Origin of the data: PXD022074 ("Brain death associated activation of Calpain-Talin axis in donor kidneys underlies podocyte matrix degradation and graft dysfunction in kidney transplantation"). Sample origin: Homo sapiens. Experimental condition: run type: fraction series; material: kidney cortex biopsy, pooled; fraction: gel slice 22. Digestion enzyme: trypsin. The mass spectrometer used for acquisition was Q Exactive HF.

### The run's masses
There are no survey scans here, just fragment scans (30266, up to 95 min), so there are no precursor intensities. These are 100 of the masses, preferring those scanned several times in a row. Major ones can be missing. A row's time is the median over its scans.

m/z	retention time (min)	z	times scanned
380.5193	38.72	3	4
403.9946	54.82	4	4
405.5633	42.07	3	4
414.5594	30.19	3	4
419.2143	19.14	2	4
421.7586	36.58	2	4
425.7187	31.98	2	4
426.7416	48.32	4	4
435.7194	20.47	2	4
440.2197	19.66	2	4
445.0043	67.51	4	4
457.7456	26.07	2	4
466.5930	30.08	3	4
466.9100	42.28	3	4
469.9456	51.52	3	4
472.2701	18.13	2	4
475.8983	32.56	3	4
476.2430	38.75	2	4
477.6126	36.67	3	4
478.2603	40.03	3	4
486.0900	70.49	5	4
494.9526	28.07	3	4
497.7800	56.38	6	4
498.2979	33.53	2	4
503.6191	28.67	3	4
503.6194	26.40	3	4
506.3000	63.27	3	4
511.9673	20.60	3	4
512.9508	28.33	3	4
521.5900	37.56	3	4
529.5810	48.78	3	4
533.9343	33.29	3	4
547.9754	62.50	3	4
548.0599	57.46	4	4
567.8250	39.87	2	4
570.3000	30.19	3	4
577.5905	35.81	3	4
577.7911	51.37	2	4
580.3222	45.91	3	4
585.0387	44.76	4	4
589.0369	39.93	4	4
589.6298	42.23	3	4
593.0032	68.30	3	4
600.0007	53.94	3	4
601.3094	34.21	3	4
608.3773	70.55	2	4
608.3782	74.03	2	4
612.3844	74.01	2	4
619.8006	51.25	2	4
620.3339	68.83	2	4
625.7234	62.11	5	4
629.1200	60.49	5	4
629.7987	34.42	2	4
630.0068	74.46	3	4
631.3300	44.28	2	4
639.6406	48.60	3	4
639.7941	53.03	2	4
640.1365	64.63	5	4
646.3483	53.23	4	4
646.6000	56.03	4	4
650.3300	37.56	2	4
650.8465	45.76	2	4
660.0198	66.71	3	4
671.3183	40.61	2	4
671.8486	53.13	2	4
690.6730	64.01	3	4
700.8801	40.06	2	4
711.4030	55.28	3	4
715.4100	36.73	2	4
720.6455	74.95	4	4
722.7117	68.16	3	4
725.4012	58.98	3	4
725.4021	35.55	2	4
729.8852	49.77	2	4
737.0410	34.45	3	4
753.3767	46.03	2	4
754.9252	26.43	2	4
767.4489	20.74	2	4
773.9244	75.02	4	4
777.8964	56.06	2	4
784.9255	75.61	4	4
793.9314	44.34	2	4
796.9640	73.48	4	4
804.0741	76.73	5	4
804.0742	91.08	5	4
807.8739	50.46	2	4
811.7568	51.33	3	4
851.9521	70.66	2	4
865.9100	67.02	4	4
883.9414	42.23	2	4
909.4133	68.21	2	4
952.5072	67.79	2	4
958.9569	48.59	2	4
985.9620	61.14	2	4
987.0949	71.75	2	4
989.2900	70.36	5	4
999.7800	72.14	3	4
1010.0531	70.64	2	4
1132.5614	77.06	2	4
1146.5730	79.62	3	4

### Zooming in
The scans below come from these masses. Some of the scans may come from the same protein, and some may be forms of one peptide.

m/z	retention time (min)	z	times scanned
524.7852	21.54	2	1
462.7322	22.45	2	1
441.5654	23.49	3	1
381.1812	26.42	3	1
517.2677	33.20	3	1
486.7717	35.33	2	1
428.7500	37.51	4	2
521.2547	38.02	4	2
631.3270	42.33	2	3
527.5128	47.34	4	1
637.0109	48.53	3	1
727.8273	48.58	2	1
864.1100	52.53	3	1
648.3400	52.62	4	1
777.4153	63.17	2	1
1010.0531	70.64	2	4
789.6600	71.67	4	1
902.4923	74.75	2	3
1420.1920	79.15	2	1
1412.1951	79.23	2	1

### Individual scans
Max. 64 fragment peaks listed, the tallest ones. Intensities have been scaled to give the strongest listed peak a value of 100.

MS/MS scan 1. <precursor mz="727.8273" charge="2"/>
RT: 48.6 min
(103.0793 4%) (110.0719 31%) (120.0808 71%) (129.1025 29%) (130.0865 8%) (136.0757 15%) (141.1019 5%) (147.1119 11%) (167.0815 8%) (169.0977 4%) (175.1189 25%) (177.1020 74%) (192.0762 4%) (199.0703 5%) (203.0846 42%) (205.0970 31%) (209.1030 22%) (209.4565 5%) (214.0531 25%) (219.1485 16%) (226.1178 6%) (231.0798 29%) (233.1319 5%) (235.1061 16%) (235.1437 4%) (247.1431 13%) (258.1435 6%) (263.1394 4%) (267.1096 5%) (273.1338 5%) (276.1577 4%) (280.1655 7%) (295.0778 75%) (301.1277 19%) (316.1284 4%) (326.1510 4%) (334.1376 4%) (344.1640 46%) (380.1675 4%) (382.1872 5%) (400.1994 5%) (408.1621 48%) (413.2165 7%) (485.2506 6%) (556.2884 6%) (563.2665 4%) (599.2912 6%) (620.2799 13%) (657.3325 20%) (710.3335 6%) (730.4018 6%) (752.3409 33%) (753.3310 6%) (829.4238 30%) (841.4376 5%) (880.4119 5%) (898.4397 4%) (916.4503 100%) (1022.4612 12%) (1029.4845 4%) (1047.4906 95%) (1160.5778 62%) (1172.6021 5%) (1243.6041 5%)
Ranking:
1. M(+15.99)M(+15.99)LMSTATAFYR | 99%
From: Microsomal glutathione S-transferase 1 (MGST1, P10620)
Peak labels:
120.0808 → imm. F
136.0757 → imm. Y
175.1189 → y1
231.0798 → b2-CH4SO
295.0778 → b2
344.1640 → b3-CH4SO
380.1675 → a3
408.1621 → b3
485.2506 → y3
556.2884 → y4
657.3325 → y5
829.4238 → y7
898.4397 → y8-H2O
916.4503 → y8
1029.4845 → y9-H2O
1047.4906 → y9
1160.5778 → y10

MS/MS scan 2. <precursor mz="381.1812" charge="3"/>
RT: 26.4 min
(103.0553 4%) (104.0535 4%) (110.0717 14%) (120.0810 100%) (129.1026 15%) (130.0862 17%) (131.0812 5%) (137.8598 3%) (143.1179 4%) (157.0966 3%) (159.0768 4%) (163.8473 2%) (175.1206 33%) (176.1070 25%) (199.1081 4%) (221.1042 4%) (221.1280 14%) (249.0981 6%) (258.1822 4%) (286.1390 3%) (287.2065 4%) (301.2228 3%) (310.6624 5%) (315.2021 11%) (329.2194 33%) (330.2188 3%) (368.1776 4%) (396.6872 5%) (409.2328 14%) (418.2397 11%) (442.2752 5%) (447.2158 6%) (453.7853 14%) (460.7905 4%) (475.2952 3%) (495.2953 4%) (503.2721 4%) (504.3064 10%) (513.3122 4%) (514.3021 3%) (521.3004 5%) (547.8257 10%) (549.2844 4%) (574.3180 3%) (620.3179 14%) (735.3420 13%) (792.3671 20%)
Ranking:
1. FTTGDAMS(+27.99)KR | 90%
From: Coactosin-like protein (COTL1, Q14019)
Peak labels:
104.0535 → imm. M
120.0810 → imm. F
131.0812 → int(TG-CO)
159.0768 → int(TG)
175.1206 → y1
221.1280 → a2
310.6624 → y5++
368.1776 → y6++
396.6872 → y7++
418.2397 → y3
447.2158 → y8++
549.2844 → y4
620.3179 → y5
735.3420 → y6
792.3671 → y7

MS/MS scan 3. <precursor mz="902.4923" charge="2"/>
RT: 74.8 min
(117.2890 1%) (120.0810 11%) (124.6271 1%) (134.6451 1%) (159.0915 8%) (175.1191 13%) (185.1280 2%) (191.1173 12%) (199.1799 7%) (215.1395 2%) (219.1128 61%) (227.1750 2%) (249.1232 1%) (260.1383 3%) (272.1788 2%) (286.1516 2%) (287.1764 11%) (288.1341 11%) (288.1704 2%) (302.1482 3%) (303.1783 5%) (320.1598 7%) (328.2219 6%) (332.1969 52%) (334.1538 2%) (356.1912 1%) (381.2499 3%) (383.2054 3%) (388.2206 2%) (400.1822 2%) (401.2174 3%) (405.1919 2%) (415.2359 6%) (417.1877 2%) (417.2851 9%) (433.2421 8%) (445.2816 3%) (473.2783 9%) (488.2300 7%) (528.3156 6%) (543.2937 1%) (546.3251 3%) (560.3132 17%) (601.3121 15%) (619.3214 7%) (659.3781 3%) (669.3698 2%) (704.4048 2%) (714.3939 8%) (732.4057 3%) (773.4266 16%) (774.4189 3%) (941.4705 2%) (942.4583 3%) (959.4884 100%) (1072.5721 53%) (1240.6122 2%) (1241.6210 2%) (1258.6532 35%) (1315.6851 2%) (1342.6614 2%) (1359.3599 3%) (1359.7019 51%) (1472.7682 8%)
Ranking:
1. FALITWIGENVSGLQR | 99%
From: Coactosin-like protein (COTL1, Q14019)
Peak labels:
120.0810 → imm. F
159.0915 → imm. W
175.1191 → y1
185.1280 → int(AL)
191.1173 → a2
199.1799 → int(LI-CO)
215.1395 → int(IT)
219.1128 → b2
227.1750 → int(LI)
260.1383 → int(TW-CO)
286.1516 → y2-NH3
288.1341 → int(TW)
303.1783 → y2
328.2219 → int(LIT)
332.1969 → b3
383.2054 → int(ITW-H2O)
400.1822 → int(GENV)
401.2174 → int(ITW)
417.2851 → a4
445.2816 → b4
473.2783 → y4
528.3156 → b5-H2O
543.2937 → y5-NH3
546.3251 → b5
560.3132 → y5
659.3781 → y6
714.3939 → b6-H2O
732.4057 → b6
773.4266 → y7
941.4705 → y9-H2O
942.4583 → y9-NH3
959.4884 → y9
1072.5721 → y10
1241.6210 → y11-NH3
1258.6532 → y11
1342.6614 → y12-NH3
1359.7019 → y12
1472.7682 → y13

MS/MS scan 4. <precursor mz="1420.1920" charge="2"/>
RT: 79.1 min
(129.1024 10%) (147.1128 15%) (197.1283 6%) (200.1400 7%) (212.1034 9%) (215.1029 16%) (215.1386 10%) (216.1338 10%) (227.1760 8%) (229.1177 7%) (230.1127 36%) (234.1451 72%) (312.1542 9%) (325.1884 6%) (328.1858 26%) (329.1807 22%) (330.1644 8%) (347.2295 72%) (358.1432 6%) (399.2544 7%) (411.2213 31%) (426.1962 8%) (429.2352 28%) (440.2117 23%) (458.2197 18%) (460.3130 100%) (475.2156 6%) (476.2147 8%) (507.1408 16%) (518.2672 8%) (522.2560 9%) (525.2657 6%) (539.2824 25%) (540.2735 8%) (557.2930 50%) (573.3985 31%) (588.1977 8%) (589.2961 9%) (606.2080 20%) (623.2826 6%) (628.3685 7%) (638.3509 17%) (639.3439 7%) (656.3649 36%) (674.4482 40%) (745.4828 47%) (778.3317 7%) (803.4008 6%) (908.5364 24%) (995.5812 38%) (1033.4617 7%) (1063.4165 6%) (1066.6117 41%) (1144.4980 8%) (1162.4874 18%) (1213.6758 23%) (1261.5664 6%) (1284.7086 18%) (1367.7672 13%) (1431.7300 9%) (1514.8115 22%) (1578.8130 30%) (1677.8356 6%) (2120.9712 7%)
Ranking:
1. VDLTQVM(+15.99)DDEVFM(+15.99)AFASYATIILSK | 99%
From: Microsomal glutathione S-transferase 1 (MGST1, P10620)
Peak labels:
129.1024 → y1-H2O
147.1128 → y1
197.1283 → int(LT-H2O)
212.1034 → int(TQ-H2O)
215.1029 → b2
215.1386 → int(LT)
216.1338 → y2-H2O
227.1760 → int(II)
229.1177 → int(DL)
230.1127 → int(TQ)
234.1451 → y2
312.1542 → int(DLT-H2O)
328.1858 → b3
329.1807 → int(TQV)
330.1644 → int(DLT)
347.2295 → y3
411.2213 → b4-H2O
429.2352 → b4
460.3130 → y4
476.2147 → int(TQVM(+15.99))
507.1408 → int(M(+15.99)DDE)
539.2824 → b5-H2O
540.2735 → b5-NH3
557.2930 → b5
573.3985 → y5
628.3685 → a6
638.3509 → b6-H2O
639.3439 → b6-NH3
656.3649 → b6
674.4482 → y6
745.4828 → y7
803.4008 → b7
908.5364 → y8
995.5812 → y9
1033.4617 → b9
1066.6117 → y10
1144.4980 → b10-H2O
1162.4874 → b10
1213.6758 → y11
1261.5664 → b11
1284.7086 → y12
1367.7672 → y13-CH4SO
1431.7300 → y13
1578.8130 → y14

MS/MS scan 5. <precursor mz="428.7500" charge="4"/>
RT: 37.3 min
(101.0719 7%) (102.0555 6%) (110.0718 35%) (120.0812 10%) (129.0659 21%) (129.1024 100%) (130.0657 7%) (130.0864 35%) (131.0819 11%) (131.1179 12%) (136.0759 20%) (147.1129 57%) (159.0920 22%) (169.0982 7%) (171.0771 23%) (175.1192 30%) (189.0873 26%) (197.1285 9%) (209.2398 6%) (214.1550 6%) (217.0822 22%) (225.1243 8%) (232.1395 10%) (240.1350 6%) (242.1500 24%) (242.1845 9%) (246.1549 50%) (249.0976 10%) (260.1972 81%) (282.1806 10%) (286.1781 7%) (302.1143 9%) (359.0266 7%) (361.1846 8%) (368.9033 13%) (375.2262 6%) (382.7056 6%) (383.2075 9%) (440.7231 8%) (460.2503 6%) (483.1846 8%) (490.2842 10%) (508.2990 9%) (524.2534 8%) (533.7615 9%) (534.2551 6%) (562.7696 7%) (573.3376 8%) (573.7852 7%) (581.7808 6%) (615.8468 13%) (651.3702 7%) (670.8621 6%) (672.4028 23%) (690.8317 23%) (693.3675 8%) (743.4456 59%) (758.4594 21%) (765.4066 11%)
Ranking:
1. LQIQVDEKGKIVDAR | 99%
From: Iron-sulfur cluster assembly enzyme ISCU (ISCU, Q9H1K1)
Peak labels:
101.0719 → imm. Q
102.0555 → imm. E
175.1192 → y1
214.1550 → a2
225.1243 → b2-NH3
242.1500 → b2
246.1549 → y2
361.1846 → y3
460.2503 → y4
508.2990 → y9++
573.3376 → y5
670.8621 → y12-NH3++
758.4594 → y7

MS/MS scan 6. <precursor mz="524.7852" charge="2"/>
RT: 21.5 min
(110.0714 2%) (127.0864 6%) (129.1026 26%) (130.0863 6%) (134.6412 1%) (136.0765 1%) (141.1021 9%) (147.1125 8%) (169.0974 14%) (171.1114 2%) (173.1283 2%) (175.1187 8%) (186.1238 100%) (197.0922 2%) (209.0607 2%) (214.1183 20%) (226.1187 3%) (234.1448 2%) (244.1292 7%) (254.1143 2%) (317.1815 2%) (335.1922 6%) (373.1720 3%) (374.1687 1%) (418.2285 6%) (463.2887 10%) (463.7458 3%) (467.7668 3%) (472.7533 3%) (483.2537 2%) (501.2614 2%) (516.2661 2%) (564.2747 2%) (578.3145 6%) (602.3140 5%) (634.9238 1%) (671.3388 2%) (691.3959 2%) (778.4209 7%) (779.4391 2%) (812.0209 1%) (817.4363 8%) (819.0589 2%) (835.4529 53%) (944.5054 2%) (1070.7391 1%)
Ranking:
1. NVGSLDKTSK | 99%
From: Iron-sulfur cluster assembly enzyme ISCU (ISCU, Q9H1K1)
Peak labels:
129.1026 → y1-H2O
130.0863 → y1-NH3
147.1125 → y1
186.1238 → a2
197.0922 → b2-NH3
214.1183 → b2
234.1448 → y2
244.1292 → int(DK)
254.1143 → b3-NH3
317.1815 → y3-H2O
335.1922 → y3
373.1720 → int(GSLD)
418.2285 → y8++
463.2887 → y4
467.7668 → y9++
516.2661 → p-NH3++
578.3145 → y5
691.3959 → y6
778.4209 → y7
817.4363 → y8-H2O
835.4529 → y8

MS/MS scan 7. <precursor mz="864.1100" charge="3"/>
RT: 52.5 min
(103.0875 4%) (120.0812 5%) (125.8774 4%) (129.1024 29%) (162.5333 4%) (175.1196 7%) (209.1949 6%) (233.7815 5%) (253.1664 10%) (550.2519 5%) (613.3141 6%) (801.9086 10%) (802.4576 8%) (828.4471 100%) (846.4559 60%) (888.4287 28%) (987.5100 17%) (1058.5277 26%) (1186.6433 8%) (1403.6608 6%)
Ranking:
1. LRPGSIETYEQEKAVFQFYQR as its M+1 isotope | 90%
From: Dual specificity protein phosphatase 23 (DUSP23, Q9BVJ7)
Peak labels:
120.0812 → imm. F
175.1196 → y1
253.1664 → b2-NH3
613.3141 → y4
801.9086 → b14++
888.4287 → y6
987.5100 → y7
1058.5277 → y8
1186.6433 → y9
1403.6608 → b12

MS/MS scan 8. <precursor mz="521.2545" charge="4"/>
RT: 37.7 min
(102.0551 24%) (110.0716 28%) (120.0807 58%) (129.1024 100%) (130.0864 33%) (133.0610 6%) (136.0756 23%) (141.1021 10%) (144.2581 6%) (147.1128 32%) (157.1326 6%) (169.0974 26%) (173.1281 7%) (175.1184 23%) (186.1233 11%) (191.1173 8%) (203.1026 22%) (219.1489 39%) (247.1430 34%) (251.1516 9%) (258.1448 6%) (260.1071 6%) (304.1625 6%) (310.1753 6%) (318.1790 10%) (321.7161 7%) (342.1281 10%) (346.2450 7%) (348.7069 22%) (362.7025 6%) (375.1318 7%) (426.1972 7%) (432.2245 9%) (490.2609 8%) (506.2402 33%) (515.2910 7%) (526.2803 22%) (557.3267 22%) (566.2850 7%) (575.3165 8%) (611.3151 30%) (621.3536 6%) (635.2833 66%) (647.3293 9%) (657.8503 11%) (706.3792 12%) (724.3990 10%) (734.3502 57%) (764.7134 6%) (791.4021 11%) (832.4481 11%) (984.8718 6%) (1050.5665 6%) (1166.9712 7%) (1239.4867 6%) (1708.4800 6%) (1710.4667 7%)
Ranking:
1. VFANPEDC(+57.02)VAFGKGEN(+0.98)AKK | 95%
From: Microsomal glutathione S-transferase 1 (MGST1, P10620)
Peak labels:
102.0551 → imm. E
120.0807 → imm. F
129.1024 → y1-H2O
130.0864 → y1-NH3
147.1128 → y1
219.1489 → a2
247.1430 → b2
318.1790 → b3
342.1281 → int(PED)
346.2450 → y3
375.1318 → int(DC(+57.02)V)
432.2245 → b4
490.2609 → y9++
575.3165 → y11++
647.3293 → y6
832.4481 → y8
1050.5665 → y10

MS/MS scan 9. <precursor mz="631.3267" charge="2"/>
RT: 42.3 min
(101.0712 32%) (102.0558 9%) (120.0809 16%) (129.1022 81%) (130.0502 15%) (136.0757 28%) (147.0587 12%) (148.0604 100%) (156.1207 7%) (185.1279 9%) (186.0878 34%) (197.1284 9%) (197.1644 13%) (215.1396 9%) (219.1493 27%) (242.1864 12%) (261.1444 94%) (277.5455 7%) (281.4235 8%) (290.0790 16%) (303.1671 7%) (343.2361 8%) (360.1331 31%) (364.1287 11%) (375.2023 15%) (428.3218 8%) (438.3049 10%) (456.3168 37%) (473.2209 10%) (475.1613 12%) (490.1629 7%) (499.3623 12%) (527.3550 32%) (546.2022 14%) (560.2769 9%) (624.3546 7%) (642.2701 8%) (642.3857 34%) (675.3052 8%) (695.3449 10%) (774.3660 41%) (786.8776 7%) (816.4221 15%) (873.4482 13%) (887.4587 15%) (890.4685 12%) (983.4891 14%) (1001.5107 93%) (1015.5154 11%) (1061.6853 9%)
Ranking:
1. FVQIVDEANAR | 90%
From: Dual specificity protein phosphatase 23 (DUSP23, Q9BVJ7)
Peak labels:
101.0712 → imm. Q
102.0558 → imm. E
120.0809 → imm. F
219.1493 → a2
375.2023 → b3
560.2769 → y5
675.3052 → y6
774.3660 → y7
887.4587 → y8
1015.5154 → y9

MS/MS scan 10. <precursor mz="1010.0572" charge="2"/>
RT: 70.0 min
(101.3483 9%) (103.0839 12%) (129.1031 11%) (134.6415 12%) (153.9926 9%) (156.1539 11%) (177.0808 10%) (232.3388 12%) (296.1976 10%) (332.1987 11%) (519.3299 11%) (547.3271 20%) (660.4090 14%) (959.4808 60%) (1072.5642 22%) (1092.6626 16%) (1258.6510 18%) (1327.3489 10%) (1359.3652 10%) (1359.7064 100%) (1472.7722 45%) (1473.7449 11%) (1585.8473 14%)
Compared with scan 3, this peptide measures about 215.13 Da heavier. Shared peaks include that scan's y9, y10, y11, y12 and y13. Shifted by that mass: that scan's b3 to 547.3271 (b5 here), b4 to 660.4090 (b6 here).
Ranking:
1. SKFALITWIGENVSGLQR | 90%
From: Coactosin-like protein (COTL1, Q14019)
Peak labels:
519.3299 → a5
547.3271 → b5
660.4090 → b6
959.4808 → y9
1072.5642 → y10
1258.6510 → y11
1359.7064 → y12
1472.7722 → y13
1585.8473 → y14

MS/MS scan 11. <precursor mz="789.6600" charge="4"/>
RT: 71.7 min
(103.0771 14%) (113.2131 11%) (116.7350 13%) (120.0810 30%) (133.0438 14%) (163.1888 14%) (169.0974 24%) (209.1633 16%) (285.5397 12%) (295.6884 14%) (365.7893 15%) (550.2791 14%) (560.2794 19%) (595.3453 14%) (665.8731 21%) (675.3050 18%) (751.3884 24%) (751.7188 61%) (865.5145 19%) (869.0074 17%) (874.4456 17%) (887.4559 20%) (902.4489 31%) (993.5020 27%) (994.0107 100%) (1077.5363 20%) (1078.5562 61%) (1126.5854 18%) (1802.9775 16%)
Ranking:
1. LRIPDFC(+57.02)PPAPDQIDRFVQIVDEANAR as its M+3 isotope | 90%
From: Dual specificity protein phosphatase 23 (DUSP23, Q9BVJ7)
Peak labels:
120.0810 → imm. F
133.0438 → imm. C(cam)
560.2794 → y5
595.3453 → b5
675.3050 → y6
887.4559 → y8
902.4489 → b7
993.5020 → y17++
994.0107 → y17++ iso1
1077.5363 → y19++
1078.5562 → b9-H2O

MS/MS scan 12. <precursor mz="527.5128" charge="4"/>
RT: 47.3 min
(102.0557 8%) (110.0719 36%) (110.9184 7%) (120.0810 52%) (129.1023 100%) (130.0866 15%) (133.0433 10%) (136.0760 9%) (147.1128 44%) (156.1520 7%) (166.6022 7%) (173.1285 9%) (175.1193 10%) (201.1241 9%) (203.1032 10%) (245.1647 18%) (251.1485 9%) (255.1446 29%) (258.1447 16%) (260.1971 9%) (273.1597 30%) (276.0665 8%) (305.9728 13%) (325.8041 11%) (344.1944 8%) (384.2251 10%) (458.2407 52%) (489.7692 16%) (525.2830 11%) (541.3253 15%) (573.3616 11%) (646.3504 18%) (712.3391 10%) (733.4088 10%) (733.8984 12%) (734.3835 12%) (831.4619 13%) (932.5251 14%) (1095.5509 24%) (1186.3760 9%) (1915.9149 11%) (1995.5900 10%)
Ranking:
1. (+26.02)-VFANPEDC(+57.02)VAFGKGENAKK | 40%
From: Microsomal glutathione S-transferase 1 (MGST1, P10620), if the peptide is right
Peak labels:
102.0557 → imm. E
120.0810 → imm. F
129.1023 → y1-H2O
130.0866 → y1-NH3
133.0433 → imm. C(cam)
147.1128 → y1
245.1647 → a2
255.1446 → b2-H2O
273.1597 → b2
344.1944 → b3
458.2407 → b4
489.7692 → y9++
525.2830 → y10++
646.3504 → y6
831.4619 → y8

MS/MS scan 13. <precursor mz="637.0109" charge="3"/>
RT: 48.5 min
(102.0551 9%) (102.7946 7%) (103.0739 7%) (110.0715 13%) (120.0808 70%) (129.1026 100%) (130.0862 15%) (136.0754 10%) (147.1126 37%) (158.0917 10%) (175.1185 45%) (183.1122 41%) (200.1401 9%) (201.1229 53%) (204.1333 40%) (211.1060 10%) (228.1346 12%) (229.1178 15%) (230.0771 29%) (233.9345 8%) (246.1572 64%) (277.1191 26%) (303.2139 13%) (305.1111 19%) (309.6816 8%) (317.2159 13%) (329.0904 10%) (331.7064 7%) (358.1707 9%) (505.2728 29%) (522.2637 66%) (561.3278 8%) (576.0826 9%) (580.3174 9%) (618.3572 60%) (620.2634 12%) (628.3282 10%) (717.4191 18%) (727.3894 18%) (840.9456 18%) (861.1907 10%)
Ranking:
1. EVVQNFAKEFVISDRK | 99%
From: Coactosin-like protein (COTL1, Q14019)
Peak labels:
102.0551 → a1
120.0808 → imm. F
129.1026 → y1-H2O
130.0862 → y1-NH3
147.1126 → y1
201.1229 → a2
211.1060 → b2-H2O
229.1178 → b2
303.2139 → y2
309.6816 → y5++
505.2728 → y4
618.3572 → y5
717.4191 → y6
727.3894 → y12++

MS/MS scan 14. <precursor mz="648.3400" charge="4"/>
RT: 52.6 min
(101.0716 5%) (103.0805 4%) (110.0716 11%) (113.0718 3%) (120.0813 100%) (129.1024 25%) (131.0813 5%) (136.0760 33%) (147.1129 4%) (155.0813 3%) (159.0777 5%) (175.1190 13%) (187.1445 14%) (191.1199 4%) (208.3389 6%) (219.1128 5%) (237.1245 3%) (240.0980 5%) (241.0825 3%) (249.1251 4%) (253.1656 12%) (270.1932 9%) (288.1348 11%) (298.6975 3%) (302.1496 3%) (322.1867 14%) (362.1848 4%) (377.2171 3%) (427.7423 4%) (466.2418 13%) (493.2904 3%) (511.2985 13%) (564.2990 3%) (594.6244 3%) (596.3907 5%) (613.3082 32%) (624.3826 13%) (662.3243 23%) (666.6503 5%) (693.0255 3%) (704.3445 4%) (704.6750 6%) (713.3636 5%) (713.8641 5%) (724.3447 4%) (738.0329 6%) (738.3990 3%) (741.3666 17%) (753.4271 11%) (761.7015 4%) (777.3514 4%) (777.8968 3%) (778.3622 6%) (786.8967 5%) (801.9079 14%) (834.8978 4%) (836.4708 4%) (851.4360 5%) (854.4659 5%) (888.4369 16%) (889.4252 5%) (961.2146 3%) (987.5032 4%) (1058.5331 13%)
Ranking:
1. LRPGSIETYEQEKAVFQFYQR as its M+1 isotope | 99%
From: Dual specificity protein phosphatase 23 (DUSP23, Q9BVJ7)
Peak labels:
101.0716 → imm. Q
120.0813 → imm. F
136.0760 → imm. Y
155.0813 → int(PG)
175.1190 → y1
253.1656 → b2-NH3
270.1932 → b2
377.2171 → b7++
427.7423 → b8++
466.2418 → y3
493.2904 → b5-H2O
511.2985 → b5
596.3907 → a6
613.3082 → y4
624.3826 → b6
713.3636 → y11-H2O++
713.8641 → y11-NH3++
724.3447 → y5-NH3
741.3666 → y5
753.4271 → b7
777.8968 → y12-H2O++
786.8967 → y12++
801.9079 → b14++
836.4708 → b8-H2O
851.4360 → b15++
854.4659 → b8
888.4369 → y6
987.5032 → y7
1058.5331 → y8

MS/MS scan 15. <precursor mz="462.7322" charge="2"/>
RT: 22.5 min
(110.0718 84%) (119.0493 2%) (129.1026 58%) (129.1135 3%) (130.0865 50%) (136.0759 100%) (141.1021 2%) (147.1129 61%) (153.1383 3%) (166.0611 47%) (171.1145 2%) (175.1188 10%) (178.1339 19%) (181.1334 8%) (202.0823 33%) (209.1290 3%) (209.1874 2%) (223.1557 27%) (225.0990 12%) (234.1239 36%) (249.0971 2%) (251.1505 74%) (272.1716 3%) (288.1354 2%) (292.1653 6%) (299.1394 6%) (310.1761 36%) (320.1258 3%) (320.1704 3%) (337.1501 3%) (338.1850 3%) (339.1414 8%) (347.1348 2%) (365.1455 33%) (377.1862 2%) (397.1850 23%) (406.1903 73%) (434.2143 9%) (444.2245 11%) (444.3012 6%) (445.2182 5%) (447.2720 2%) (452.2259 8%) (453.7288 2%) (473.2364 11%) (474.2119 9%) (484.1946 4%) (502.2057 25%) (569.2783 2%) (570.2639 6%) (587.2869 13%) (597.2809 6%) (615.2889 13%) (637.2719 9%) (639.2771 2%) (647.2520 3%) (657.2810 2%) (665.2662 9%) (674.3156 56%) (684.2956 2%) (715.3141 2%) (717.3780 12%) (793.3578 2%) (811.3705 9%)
Ranking:
1. LHSNYYK | 99%
From: Ubiquinol-cytochrome c reductase complex assembly factor 2 (UQCC2, Q9BRT2)
Peak labels:
110.0718 → imm. H
129.1026 → y1-H2O
130.0865 → y1-NH3
136.0759 → imm. Y
147.1129 → y1
202.0823 → int(SN)
223.1557 → a2
225.0990 → int(HS)
251.1505 → b2
292.1653 → y2-H2O
299.1394 → b5-H2O++
310.1761 → y2
320.1704 → b3-H2O
338.1850 → b3
339.1414 → int(HSN)
347.1348 → int(SNY-H2O)
365.1455 → int(SNY)
397.1850 → y6-H2O++
406.1903 → y6++
434.2143 → b4-H2O
452.2259 → b4
453.7288 → p-H2O++
473.2364 → y3
502.2057 → int(HSNY)
587.2869 → y4
597.2809 → b5-H2O
615.2889 → b5
674.3156 → y5
793.3578 → y6-H2O
811.3705 → y6

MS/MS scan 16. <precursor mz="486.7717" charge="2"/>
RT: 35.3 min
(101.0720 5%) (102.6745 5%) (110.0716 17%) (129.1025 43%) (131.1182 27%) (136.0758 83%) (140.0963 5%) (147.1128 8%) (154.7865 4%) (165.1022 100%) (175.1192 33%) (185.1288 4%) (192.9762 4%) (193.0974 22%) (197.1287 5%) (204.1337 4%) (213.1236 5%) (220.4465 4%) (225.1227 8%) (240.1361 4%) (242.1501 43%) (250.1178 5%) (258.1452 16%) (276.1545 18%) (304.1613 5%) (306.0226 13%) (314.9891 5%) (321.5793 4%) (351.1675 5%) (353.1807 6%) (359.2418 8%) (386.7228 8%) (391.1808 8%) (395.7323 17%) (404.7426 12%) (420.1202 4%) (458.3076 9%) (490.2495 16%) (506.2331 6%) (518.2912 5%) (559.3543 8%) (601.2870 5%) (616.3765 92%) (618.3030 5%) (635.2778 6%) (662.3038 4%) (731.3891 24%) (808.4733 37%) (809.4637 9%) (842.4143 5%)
Ranking:
1. LQIQVDEK | 99%
From: Iron-sulfur cluster assembly enzyme ISCU (ISCU, Q9H1K1)
Peak labels:
101.0720 → imm. Q
129.1025 → y1-H2O
147.1128 → y1
225.1227 → b2-NH3
242.1501 → b2
258.1452 → y2-H2O
276.1545 → y2
391.1808 → y3
490.2495 → y4
601.2870 → y5-NH3
618.3030 → y5
731.3891 → y6
842.4143 → y7-NH3

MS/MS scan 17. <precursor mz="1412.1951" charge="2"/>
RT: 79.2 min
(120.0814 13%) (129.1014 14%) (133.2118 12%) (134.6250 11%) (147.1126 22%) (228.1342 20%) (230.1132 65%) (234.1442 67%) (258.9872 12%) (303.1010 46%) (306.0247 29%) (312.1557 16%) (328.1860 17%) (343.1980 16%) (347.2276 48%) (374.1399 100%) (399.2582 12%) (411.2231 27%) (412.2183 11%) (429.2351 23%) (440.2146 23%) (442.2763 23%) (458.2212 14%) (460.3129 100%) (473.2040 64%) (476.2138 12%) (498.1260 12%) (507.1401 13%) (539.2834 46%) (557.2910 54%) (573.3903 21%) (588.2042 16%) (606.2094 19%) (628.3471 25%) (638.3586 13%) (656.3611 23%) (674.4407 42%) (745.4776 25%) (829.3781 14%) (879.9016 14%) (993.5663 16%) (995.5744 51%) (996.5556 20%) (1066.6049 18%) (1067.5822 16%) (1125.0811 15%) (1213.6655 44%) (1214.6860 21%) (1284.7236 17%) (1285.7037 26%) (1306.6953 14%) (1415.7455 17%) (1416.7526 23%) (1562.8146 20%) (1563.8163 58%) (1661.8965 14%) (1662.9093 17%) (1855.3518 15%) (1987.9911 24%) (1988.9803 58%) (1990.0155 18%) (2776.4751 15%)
Against scan 4, the neutral mass is about 15.99 Da lighter. Recurring here: that scan's y4, y5, y6, y7, y9, y10, y11 and y12. Shifted by that mass: scan 4's y13 to 1415.7455, y14 to 1562.8146.
Ranking:
1. VDLTQVM(+15.99)DDEVFMAFASYATIILSK | 99%
From: Microsomal glutathione S-transferase 1 (MGST1, P10620)
Peak labels:
120.0814 → imm. F
129.1014 → y1-H2O
147.1126 → y1
228.1342 → int(QV)
230.1132 → int(TQ)
234.1442 → y2
328.1860 → b3
343.1980 → int(LTQ)
347.2276 → y3
399.2582 → int(ATII)
411.2231 → b4-H2O
429.2351 → b4
458.2212 → int(DLTQ)
460.3129 → y4
476.2138 → int(TQVM(+15.99))
507.1401 → int(M(+15.99)DDE)
539.2834 → b5-H2O
557.2910 → b5
573.3903 → y5
638.3586 → b6-H2O
656.3611 → b6
674.4407 → y6
745.4776 → y7
995.5744 → y9
1066.6049 → y10
1213.6655 → y11
1284.7236 → y12
1415.7455 → y13
1416.7526 → y13 iso1
1562.8146 → y14
1661.8965 → y15
1662.9093 → y15 iso1

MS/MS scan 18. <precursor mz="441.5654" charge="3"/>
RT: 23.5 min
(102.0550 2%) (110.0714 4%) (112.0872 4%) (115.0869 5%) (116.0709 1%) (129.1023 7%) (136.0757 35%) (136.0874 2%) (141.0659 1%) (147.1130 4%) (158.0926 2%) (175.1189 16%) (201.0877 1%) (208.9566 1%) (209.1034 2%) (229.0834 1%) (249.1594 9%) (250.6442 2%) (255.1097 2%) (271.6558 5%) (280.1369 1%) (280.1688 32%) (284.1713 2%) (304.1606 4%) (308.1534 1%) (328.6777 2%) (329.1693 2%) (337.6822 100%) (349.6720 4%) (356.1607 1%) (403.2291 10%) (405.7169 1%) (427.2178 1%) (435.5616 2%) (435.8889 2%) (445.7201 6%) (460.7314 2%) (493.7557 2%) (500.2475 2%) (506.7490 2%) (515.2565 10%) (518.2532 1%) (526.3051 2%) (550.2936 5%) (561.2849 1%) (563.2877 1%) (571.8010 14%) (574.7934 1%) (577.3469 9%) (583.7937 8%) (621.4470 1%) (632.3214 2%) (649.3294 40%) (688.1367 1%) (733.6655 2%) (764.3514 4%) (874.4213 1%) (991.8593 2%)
Ranking:
1. YLRTDDRVER | 99%
From: Microsomal glutathione S-transferase 1 (MGST1, P10620)
Peak labels:
102.0550 → imm. E
112.0872 → imm. R-NH3
136.0757 → imm. Y
158.0926 → y1-NH3
175.1189 → y1
249.1594 → a2
271.6558 → y4-NH3++
280.1688 → y4++
304.1606 → y2
328.6777 → y5-H2O++
329.1693 → y5-NH3++
337.6822 → y5++
403.2291 → y3
435.5616 → p-H2O+++
435.8889 → p-NH3+++
445.7201 → y7++
460.7314 → b7++
500.2475 → int(DRVE)
515.2565 → y8-NH3++
571.8010 → y9-NH3++
574.7934 → b9++
649.3294 → b5
764.3514 → b6

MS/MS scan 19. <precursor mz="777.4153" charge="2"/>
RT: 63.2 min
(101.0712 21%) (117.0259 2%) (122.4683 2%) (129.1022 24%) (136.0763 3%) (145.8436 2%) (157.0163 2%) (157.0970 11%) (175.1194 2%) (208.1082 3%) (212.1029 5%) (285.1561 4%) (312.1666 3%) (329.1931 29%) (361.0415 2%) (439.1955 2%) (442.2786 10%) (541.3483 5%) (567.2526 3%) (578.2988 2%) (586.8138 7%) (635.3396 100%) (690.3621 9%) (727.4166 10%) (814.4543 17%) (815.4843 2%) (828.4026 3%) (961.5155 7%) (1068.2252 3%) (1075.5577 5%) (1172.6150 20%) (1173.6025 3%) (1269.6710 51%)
Ranking:
1. GVQPPNFSWVLPGR | 99%
From: Dual specificity protein phosphatase 23 (DUSP23, Q9BVJ7)
Peak labels:
101.0712 → imm. Q
129.1022 → a2
157.0970 → b2
175.1194 → y1
212.1029 → int(PN)
285.1561 → b3
312.1666 → y3-NH3
329.1931 → y3
442.2786 → y4
541.3483 → y5
578.2988 → y10-NH3++
586.8138 → y10++
635.3396 → y11++
690.3621 → y12-H2O++
727.4166 → y6
814.4543 → y7
961.5155 → y8
1075.5577 → y9
1172.6150 → y10
1269.6710 → y11

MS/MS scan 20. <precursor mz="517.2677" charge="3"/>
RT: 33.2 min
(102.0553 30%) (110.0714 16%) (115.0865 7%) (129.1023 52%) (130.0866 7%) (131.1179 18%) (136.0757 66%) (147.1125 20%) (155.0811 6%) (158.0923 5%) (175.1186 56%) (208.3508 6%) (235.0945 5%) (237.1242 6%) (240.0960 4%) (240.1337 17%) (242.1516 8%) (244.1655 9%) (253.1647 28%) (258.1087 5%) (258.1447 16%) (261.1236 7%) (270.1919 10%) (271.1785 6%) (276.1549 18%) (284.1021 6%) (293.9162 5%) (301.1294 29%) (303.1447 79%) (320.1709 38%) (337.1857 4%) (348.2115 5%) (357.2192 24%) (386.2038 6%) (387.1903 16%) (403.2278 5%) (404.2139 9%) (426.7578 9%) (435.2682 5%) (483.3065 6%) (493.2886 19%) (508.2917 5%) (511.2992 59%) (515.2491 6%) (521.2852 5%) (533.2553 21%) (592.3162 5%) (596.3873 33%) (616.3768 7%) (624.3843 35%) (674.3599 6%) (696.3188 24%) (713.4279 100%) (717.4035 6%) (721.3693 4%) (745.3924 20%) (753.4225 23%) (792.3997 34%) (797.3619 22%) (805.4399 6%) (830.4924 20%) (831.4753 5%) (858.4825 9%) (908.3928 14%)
Ranking:
1. LRPGSIETYEQEK | 99%
From: Dual specificity protein phosphatase 23 (DUSP23, Q9BVJ7)
Peak labels:
102.0553 → imm. E
129.1023 → y1-H2O
130.0866 → y1-NH3
136.0757 → imm. Y
147.1125 → y1
155.0811 → int(PG)
175.1186 → b3-H2O++
240.0960 → int(EQ-H2O)
253.1647 → b2-NH3
258.1087 → int(EQ)
258.1447 → y2-H2O
270.1919 → b2
276.1549 → y2
386.2038 → y3-H2O
387.1903 → y3-NH3
404.2139 → y3
483.3065 → a5
493.2886 → b5-H2O
511.2992 → b5
515.2491 → y4-H2O
533.2553 → y4
596.3873 → a6
624.3843 → b6
696.3188 → y5
753.4225 → b7
797.3619 → y6
908.3928 → y7-H2O

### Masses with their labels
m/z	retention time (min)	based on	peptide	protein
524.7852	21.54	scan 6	NVGSLDKTSK	ISCU
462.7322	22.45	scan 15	LHSNYYK	UQCC2
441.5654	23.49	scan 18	YLRTDDRVER	MGST1
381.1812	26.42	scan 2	FTTGDAMS(+27.99)KR	COTL1
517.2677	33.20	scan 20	LRPGSIETYEQEK	DUSP23
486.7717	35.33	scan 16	LQIQVDEK	ISCU
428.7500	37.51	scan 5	LQIQVDEKGKIVDAR	ISCU
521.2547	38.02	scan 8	VFANPEDC(+57.02)VAFGKGEN(+0.98)AKK	MGST1
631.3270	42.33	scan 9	FVQIVDEANAR	DUSP23
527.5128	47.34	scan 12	(+26.02)-VFANPEDC(+57.02)VAFGKGENAKK (only a guess)	MGST1, if the peptide is right
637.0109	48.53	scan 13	EVVQNFAKEFVISDRK	COTL1
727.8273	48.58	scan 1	M(+15.99)M(+15.99)LMSTATAFYR	MGST1
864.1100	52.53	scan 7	LRPGSIETYEQEKAVFQFYQR as its M+1 isotope	DUSP23
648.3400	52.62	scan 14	LRPGSIETYEQEKAVFQFYQR as its M+1 isotope	DUSP23
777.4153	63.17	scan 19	GVQPPNFSWVLPGR	DUSP23
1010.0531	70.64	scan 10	SKFALITWIGENVSGLQR	COTL1
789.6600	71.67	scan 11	LRIPDFC(+57.02)PPAPDQIDRFVQIVDEANAR as its M+3 isotope	DUSP23
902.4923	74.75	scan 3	FALITWIGENVSGLQR	COTL1
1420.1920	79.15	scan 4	VDLTQVM(+15.99)DDEVFM(+15.99)AFASYATIILSK	MGST1
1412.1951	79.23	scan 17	VDLTQVM(+15.99)DDEVFMAFASYATIILSK	MGST1

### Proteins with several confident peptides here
- Scans 1, 4, 8, 17 and 18: 4 peptides of Microsomal glutathione S-transferase 1 (MGST1, P10620). These scans cover residues 2-38 and 43-71 of its 155 residues. Scan 12 may belong here too.
- Scans 2, 3, 10 and 13: 4 peptides of Coactosin-like protein (COTL1, Q14019). These scans cover residues 64-91 and 103-118 of its 142 residues.
- Scans 5, 6 and 16: 3 peptides of Iron-sulfur cluster assembly enzyme ISCU (ISCU, Q9H1K1). These scans cover residues 48-57 and 75-89 of its 167 residues.
- Scans 7, 9, 11, 14, 19 and 20: 5 peptides of Dual specificity protein phosphatase 23 (DUSP23, Q9BVJ7). These scans cover residues 2-15, 61-87 and 128-148 of its 150 residues.